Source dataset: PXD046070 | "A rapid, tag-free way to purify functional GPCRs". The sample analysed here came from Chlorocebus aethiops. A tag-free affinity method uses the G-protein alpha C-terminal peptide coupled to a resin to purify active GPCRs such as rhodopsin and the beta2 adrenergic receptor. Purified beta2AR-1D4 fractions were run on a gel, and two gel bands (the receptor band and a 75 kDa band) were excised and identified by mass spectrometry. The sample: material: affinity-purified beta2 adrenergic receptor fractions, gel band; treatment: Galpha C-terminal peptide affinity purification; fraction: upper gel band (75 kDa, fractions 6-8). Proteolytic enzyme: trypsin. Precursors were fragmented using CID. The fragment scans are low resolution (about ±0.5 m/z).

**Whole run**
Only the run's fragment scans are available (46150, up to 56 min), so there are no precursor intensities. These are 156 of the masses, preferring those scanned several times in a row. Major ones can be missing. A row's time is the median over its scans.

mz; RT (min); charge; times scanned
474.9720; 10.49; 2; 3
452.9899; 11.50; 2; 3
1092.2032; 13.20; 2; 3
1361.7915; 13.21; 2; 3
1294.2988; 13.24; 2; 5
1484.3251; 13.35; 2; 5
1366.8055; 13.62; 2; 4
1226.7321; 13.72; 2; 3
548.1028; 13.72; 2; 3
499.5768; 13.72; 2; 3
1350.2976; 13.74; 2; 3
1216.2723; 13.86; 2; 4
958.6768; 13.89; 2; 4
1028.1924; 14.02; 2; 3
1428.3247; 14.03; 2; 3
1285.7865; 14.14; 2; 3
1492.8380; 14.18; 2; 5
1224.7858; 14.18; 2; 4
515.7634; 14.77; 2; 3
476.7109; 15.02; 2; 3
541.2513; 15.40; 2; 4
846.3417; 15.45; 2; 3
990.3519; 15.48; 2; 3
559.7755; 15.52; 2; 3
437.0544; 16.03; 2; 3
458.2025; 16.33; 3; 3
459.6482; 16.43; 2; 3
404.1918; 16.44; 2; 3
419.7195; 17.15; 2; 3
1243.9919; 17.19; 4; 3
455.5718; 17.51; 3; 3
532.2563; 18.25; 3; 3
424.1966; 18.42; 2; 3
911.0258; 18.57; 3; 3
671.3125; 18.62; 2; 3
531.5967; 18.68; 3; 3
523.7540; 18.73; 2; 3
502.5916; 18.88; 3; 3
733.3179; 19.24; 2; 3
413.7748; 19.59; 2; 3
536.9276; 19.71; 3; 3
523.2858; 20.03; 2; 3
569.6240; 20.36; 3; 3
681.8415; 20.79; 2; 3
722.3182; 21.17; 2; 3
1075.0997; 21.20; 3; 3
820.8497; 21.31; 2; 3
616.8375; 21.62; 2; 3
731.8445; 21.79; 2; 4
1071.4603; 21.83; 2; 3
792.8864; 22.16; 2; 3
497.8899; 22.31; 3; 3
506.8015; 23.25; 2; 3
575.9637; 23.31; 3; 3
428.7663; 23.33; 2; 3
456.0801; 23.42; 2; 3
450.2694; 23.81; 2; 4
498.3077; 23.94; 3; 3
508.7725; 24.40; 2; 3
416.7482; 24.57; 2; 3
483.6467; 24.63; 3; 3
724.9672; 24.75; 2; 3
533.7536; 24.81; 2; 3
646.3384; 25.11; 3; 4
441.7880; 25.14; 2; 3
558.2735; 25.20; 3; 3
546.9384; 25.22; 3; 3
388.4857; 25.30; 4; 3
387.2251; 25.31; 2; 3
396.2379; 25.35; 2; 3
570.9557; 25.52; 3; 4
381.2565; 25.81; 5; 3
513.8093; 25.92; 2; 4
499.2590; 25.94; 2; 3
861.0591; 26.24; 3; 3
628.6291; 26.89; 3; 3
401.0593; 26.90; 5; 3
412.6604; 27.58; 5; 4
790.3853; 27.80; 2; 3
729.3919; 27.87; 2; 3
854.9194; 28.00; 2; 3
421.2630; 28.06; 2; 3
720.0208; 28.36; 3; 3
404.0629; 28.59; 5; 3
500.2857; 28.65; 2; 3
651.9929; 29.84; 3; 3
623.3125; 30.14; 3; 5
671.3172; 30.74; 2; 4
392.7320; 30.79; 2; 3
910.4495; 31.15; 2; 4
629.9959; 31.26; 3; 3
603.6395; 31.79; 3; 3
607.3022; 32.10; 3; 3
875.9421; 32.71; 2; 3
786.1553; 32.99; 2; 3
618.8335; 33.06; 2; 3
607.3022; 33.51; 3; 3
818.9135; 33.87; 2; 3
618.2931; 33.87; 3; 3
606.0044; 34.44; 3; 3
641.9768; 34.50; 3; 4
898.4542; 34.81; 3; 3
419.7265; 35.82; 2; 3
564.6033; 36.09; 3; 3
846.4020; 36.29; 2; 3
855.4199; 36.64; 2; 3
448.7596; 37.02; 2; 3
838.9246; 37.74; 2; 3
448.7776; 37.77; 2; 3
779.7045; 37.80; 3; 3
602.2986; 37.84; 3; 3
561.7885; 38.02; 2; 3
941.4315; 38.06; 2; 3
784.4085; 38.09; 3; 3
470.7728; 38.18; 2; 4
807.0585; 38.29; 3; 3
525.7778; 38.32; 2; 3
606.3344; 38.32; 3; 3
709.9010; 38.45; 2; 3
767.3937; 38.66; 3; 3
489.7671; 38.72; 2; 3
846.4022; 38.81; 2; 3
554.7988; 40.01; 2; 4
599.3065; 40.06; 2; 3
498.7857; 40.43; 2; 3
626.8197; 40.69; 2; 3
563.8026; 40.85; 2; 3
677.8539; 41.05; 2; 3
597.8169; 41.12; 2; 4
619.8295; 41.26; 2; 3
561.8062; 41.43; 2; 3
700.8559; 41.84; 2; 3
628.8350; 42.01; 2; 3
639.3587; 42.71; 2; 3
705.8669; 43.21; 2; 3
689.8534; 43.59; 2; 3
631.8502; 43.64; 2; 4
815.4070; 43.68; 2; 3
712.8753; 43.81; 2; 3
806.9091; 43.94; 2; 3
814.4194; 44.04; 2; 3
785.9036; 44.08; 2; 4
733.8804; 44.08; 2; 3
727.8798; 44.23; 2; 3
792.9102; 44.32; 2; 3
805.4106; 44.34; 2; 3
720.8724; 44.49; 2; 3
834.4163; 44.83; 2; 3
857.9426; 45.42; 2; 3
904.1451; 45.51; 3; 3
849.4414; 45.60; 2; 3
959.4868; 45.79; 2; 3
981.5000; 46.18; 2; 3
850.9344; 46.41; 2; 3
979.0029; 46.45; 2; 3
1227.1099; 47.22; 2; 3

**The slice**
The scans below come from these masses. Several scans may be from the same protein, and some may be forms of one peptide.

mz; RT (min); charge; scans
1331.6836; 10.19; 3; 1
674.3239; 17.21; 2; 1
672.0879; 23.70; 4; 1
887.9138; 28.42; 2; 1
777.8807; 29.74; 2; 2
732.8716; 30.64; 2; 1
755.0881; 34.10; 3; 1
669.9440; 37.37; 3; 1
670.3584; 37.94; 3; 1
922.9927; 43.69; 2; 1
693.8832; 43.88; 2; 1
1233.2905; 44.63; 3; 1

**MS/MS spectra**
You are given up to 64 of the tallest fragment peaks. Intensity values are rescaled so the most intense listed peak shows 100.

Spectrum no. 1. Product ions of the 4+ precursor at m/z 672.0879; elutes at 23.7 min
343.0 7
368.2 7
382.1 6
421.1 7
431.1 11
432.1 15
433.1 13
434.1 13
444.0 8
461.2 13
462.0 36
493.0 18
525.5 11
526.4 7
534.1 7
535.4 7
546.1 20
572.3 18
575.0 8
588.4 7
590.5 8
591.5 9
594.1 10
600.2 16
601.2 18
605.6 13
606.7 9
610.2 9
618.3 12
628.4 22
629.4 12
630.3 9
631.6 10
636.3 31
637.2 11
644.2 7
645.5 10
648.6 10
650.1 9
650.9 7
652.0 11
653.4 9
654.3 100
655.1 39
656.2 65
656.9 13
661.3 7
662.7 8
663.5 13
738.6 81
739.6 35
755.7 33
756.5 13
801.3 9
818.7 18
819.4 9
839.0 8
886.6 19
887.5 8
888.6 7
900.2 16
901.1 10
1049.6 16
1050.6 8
Ions assigned: y5 = 588.4, y12^2 = 738.6, y13^2 +C(cam) = 818.7, y13^3 = 546.1, y14^2 +Y = 900.2, y20^3 = 801.3, b4 = 421.1, b9 = 886.6, b9^2 = 444.0, b10 +Y = 1049.6, b10^2 = 525.5, b11^2 +C(cam) = 605.6, b12^2 +P = 654.3, y19^3 or b20^3 = 755.7, b9 isotope = 887.5, b10 isotope = 1050.6
Interpretation: AVLHPTGPLYC(cam)PEEKEM(ox)KPAC(cam)IK with an M+1 precursor (0.99)
Protein: Mitochondrial Rho GTPase (RHOT1, A0A0D9R280, Chlorocebus sabaeus)

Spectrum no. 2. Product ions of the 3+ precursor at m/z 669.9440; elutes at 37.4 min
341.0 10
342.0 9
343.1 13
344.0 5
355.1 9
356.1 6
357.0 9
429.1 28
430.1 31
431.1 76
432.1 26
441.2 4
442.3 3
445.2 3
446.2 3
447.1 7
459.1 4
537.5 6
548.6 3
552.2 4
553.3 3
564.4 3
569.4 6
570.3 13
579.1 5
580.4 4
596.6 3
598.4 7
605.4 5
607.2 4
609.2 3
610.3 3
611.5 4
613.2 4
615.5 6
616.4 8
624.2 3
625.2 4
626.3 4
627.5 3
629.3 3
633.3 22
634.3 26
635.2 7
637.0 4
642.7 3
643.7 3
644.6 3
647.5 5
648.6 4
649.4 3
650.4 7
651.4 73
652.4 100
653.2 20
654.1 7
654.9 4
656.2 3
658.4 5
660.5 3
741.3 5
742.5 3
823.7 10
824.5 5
Ions assigned: no assignments
Interpretation: no reliable match

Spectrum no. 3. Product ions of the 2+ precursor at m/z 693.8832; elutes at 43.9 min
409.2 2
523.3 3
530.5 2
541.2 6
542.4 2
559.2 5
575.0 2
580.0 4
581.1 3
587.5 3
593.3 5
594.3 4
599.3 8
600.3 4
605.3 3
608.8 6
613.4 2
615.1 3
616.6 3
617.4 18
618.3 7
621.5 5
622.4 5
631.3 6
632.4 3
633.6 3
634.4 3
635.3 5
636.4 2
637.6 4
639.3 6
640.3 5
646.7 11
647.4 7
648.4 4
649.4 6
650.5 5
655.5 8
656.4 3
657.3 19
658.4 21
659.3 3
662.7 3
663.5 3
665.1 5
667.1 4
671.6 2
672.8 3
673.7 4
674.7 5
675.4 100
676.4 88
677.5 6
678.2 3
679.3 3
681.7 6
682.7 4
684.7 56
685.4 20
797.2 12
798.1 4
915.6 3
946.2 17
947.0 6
Ions assigned: y9 = 915.6, a7 = 658.4, prec-H2O^2 = 684.7
Interpretation: TGEAIVDAALSALR (0.60); none of these (0.40)
Protein: Protein disulfide-isomerase A6 (PDIA6, A0A0D9R4K9, Chlorocebus sabaeus), if the peptide is right

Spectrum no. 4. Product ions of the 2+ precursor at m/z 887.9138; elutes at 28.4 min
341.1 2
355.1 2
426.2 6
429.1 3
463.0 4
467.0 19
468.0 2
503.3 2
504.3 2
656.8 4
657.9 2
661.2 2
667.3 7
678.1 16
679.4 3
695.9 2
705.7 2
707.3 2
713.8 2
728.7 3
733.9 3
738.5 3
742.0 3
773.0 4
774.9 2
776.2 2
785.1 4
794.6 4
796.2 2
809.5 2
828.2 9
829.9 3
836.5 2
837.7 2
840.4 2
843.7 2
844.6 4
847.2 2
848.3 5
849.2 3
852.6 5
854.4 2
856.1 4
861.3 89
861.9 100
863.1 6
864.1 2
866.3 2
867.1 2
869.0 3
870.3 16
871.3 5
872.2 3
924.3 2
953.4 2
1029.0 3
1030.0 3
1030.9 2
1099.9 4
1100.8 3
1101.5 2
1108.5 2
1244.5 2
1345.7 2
Ions assigned: y4 = 504.3, y5 +Y = 667.3, y10 = 1244.5, b6 = 678.1, b10 = 1108.5, b6-NH3 = 661.2
Interpretation: STLQTM(ox)ESDVYTEVR (0.90)
Protein: Cytoskeleton associated protein 4 (CKAP4, A0A0D9S2I7, Chlorocebus sabaeus)

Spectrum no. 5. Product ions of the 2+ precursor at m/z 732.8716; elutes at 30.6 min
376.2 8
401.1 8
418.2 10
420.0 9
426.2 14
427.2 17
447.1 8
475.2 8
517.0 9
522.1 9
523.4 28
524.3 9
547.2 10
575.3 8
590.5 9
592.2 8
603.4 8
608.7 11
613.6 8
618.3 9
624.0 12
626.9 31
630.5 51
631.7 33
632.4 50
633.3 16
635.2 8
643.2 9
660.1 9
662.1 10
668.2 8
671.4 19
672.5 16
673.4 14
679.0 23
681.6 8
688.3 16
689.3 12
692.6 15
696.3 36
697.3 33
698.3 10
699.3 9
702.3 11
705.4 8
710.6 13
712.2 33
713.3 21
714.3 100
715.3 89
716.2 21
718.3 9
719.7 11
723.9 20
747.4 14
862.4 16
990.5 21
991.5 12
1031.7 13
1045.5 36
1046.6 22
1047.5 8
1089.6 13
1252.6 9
Ions assigned: y4 = 418.2, y5 +E = 547.2, y6 +L = 660.1, y7 +S = 747.4, y8 +D = 862.4, y9 +Q = 990.5, y10 +V = 1089.6, y11 +Y = 1252.6, y11^2 = 626.9, b3 +VLY = 376.2, b4 +V = 475.2, b5 +Q = 603.4, b6 +D = 718.3, y4-NH3 = 401.1, a4 = 447.1, a5 = 575.3, prec-H2O^2 = 723.9, y9 isotope = 991.5
Interpretation: VLYVQDSLEGDAR (0.90)
Protein: Prolyl endopeptidase (PREP, A0A0D9RQG8, Chlorocebus sabaeus)

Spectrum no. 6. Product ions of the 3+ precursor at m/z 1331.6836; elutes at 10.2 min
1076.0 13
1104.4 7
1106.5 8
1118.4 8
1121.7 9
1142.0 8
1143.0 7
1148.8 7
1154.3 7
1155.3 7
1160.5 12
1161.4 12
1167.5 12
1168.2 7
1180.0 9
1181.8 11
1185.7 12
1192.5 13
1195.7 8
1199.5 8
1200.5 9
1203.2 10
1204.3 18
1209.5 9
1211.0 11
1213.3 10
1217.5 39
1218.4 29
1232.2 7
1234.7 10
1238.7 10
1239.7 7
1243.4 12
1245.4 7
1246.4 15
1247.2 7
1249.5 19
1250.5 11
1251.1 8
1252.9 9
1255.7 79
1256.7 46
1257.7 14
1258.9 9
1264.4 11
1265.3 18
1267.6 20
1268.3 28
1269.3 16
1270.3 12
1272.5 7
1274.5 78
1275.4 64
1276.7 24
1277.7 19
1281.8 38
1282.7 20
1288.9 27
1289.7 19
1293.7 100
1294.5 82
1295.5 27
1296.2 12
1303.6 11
Ions assigned: y12 = 1238.7, y12 isotope = 1239.7
Interpretation: SLEPRPWSSTDSDGSVRSMRPPVTKASSFSGISILTR with an M+1 precursor (0.20); MALLGLGLVSC(cam)AFFLAVNGLYSSSDDVIELTPSNFNR with an M+2 precursor (0.20); MALLGLGLVSC(cam)AFFLAVN(deam)GLYSSSDDVIELTPSNFNR with an M+1 precursor (0.15); none of these (0.45)

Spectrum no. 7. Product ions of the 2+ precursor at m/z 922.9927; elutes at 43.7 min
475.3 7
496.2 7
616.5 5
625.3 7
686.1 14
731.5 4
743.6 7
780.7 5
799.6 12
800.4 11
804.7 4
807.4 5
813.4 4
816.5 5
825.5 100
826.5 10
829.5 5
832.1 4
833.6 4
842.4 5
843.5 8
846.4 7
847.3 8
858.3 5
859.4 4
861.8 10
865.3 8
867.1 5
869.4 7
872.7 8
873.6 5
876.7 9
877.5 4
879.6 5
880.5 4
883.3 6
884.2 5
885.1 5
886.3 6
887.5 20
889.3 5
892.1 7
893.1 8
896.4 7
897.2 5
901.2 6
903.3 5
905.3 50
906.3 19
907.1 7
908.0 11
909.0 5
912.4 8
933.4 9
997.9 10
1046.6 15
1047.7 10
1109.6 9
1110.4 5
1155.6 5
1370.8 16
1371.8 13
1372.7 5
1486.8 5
Ions assigned: y6 = 616.5, y7 +D = 731.5, y8 +D = 846.4, y9 +S = 933.4, y10 +L = 1046.6, y13 +PNI = 1370.8, b4 = 475.3, b7 +PNI = 799.6, b8 +L = 912.4, b14 = 1486.8, y8-NH3 = 829.5, y13^2 or b6 = 686.1, y10 isotope = 1047.7, y13 isotope = 1371.8
Interpretation: VFLDPNILSDDGTVALR (0.99)
Protein: Prolyl endopeptidase (PREP, A0A0D9RQG8, Chlorocebus sabaeus)

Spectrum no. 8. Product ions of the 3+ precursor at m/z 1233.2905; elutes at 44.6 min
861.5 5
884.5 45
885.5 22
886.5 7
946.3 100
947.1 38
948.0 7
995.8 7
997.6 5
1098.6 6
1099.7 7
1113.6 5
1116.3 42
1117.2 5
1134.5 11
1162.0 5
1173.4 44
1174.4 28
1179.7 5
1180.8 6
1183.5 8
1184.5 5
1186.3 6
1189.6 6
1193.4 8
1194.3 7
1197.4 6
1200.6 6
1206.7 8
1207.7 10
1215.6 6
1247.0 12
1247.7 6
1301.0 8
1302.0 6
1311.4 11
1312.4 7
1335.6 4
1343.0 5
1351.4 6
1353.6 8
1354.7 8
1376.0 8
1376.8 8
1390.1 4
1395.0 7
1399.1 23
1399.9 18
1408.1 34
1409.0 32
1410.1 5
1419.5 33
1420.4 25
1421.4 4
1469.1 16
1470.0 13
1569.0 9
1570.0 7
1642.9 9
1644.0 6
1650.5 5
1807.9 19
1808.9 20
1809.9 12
Ions assigned: y8 = 884.5, y9 +I = 997.6, y10 +T = 1098.6, y17^2 = 946.3, y18^2 +V = 995.8, y21^2 +PEE = 1173.4, y22^2 +F = 1247.0, y23^2 +E = 1311.4, y24^2 +E = 1376.0, y25^2 +S = 1419.5, y26^2 +V = 1469.1, y28^2 +SL = 1569.0, b8 = 861.5, b11 +SEE = 1206.7, b12 +F = 1353.6, b16 = 1807.9, b21^2 = 1179.7, b24^2 +EIT = 1351.4, b25^2 +I = 1408.1, b12-H2O = 1335.6, y8 isotope = 885.5, b12 isotope = 1354.7, b16 isotope = 1808.9
Interpretation: TSLIM(ox)SLVSEEFPEEVPPRAEEITIPADVTPER (0.90)
Protein: Mitochondrial Rho GTPase (RHOT1, A0A0D9R280, Chlorocebus sabaeus)

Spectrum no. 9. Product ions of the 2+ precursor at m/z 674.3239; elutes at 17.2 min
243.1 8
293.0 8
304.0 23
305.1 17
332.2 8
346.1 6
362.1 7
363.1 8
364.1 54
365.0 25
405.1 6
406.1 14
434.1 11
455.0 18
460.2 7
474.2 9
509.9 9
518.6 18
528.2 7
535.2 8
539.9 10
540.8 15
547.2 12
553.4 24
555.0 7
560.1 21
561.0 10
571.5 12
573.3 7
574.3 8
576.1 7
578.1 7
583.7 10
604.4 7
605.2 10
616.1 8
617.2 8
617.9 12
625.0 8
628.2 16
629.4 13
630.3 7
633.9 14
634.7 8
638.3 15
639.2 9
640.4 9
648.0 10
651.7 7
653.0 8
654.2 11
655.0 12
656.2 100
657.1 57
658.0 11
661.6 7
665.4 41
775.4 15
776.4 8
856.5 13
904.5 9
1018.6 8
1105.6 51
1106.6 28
Ions assigned: y4 = 434.1, y5 +L = 547.2, y7 +NN = 775.4, y8 +E = 904.5, y9 +N = 1018.6, y9^2 = 509.9, y10 +S = 1105.6, y10^2 = 553.4, y11^2 +E = 617.9, b2 +IE = 243.1, b5 +SNE = 573.3, prec-H2O^2 = 665.4, y7 isotope = 776.4, y10 isotope = 1106.6
Interpretation: IESNENNLESAK (0.99)
Protein: Cytoskeleton associated protein 4 (CKAP4, A0A0D9S2I7, Chlorocebus sabaeus)

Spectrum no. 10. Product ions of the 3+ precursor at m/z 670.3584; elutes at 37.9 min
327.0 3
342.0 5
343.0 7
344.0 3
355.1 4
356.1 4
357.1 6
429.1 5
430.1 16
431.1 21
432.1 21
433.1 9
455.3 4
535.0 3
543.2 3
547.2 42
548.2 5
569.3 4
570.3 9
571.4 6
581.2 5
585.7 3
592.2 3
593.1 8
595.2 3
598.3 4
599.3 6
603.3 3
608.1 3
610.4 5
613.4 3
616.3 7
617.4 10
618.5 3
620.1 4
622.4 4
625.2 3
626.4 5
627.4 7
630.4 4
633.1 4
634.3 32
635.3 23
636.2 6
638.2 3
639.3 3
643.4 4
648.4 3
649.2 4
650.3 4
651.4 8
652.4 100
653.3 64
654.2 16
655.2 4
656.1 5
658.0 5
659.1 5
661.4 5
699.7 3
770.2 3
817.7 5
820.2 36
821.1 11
Ions assigned: no assignments
Interpretation: unidentified

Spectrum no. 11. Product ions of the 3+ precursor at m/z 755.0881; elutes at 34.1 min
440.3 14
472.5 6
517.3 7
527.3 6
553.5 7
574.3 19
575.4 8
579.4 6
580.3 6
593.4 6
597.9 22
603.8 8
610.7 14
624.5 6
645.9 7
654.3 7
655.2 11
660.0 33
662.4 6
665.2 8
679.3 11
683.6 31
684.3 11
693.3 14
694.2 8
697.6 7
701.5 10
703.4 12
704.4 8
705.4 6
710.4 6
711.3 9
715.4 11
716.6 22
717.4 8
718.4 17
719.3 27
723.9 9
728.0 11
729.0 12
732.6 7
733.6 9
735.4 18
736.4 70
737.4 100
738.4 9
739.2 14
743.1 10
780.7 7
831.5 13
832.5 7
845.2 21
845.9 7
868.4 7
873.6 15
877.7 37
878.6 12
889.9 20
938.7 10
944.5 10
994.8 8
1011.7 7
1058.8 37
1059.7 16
Ions assigned: y4 = 517.3, y5 +G = 574.3, y6 +E = 703.4, y7 +Q = 831.5, y8 +L = 944.5, b11^2 = 610.7, b12^2 +V = 660.0, b13^2 +L = 716.6, b14^2 +Q = 780.7, b15^2 +E = 845.2, b16^2 +G = 873.6, b18^2 +EL = 994.8, b19^2 +Q = 1058.8, b7-H2O = 710.4, b7-NH3 or y19-H2O^3 = 711.3, y5 isotope = 575.4, y7 isotope = 832.5
Interpretation: LQTVQSAHQILVLQEGELQK with an M+1 precursor (0.99)
Protein: Antigen peptide transporter 1 (TAP1, A0A0D9RAM5, Chlorocebus sabaeus)

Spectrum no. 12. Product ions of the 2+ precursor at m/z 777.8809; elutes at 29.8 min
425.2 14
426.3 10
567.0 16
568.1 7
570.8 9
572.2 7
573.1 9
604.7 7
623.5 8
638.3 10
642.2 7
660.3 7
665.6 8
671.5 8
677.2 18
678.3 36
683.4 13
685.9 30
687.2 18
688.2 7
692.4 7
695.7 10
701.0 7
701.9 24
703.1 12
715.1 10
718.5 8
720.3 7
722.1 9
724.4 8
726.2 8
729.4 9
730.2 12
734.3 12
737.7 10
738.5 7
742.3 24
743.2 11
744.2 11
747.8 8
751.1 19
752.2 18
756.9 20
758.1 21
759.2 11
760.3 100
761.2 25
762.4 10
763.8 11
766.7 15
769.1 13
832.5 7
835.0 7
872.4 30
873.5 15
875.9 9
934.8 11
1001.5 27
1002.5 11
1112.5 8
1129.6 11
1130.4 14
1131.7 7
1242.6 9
Ions assigned: y3 +YSR = 425.2, y4 +F = 572.2, y5 +D = 687.2, y7 +GQ = 872.4, y8 +E = 1001.5, y9 +Q = 1129.6, y10 +L = 1242.6, y11^2 +Q = 685.9, b4 = 426.3, b6 +QE = 683.4, b10 = 1130.4, prec-H2O^2 = 769.1, y5 isotope = 688.2, y7 isotope = 873.5, y8 isotope = 1002.5
Interpretation: LAQLQEGQDFYSR (0.99)
Protein: Antigen peptide transporter 1 (TAP1, A0A0D9RAM5, Chlorocebus sabaeus)

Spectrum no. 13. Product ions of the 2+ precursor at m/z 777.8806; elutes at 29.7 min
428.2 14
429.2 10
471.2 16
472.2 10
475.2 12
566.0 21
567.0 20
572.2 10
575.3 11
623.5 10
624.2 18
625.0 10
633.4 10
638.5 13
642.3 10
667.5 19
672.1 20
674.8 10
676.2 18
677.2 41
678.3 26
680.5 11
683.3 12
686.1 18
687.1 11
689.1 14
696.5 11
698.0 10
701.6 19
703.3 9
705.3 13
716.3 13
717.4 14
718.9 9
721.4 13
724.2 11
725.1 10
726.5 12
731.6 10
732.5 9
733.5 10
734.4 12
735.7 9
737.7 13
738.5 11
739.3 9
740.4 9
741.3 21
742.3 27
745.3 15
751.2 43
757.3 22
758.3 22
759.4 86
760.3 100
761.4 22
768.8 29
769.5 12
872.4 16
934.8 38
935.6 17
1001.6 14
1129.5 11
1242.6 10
The same precursor as scan 12 and at about the same time. Recurring here: that scan's b6, y4, y7, y8, y9 and y10.
Ions assigned: y4 = 572.2, y7 +GQD = 872.4, y8 +E = 1001.6, y9 +Q = 1129.5, y10 +L = 1242.6, y12^2 +AQ = 721.4, b6 = 683.3, b7 +G = 740.4, prec-H2O^2 = 768.8
Interpretation: LAQLQEGQDFYSR (0.90)
Protein: Antigen peptide transporter 1 (TAP1, A0A0D9RAM5, Chlorocebus sabaeus)

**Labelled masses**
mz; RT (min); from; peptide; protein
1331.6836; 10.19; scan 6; SLEPRPWSSTDSDGSVRSMRPPVTKASSFSGISILTR with an M+1 precursor (only a guess); -
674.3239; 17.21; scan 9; IESNENNLESAK; CKAP4
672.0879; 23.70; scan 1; AVLHPTGPLYC(cam)PEEKEM(ox)KPAC(cam)IK with an M+1 precursor; RHOT1
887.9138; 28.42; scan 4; STLQTM(ox)ESDVYTEVR; CKAP4
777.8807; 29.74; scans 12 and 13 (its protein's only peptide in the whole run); LAQLQEGQDFYSR; TAP1 (rests on one peptide)
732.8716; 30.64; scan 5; VLYVQDSLEGDAR; PREP
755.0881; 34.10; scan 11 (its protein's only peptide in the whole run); LQTVQSAHQILVLQEGELQK with an M+1 precursor; TAP1 (rests on one peptide)
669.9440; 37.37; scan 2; unknown; -
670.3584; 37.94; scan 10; unknown; -
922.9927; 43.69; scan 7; VFLDPNILSDDGTVALR; PREP
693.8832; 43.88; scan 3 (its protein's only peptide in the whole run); TGEAIVDAALSALR (uncertain); PDIA6, if the peptide is right (rests on one peptide)
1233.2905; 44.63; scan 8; TSLIM(ox)SLVSEEFPEEVPPRAEEITIPADVTPER; RHOT1

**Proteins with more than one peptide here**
- Scans 1 and 8: 2 peptides of Mitochondrial Rho GTPase (RHOT1, A0A0D9R280, Chlorocebus sabaeus). These scans cover residues 18-50 and 165-187 of its 691 residues.
- Scans 4 and 9: 2 peptides of Cytoskeleton associated protein 4 (CKAP4, A0A0D9S2I7, Chlorocebus sabaeus). These scans cover residues 308-322 and 563-574 of its 598 residues.
- Scans 5 and 7: 2 peptides of Prolyl endopeptidase (PREP, A0A0D9RQG8, Chlorocebus sabaeus). These scans cover residues 99-128 of its 710 residues.
- Scans 11, 12 and 13: 2 peptides of Antigen peptide transporter 1 (TAP1, A0A0D9RAM5, Chlorocebus sabaeus). These scans cover residues 758-790 of its 798 residues.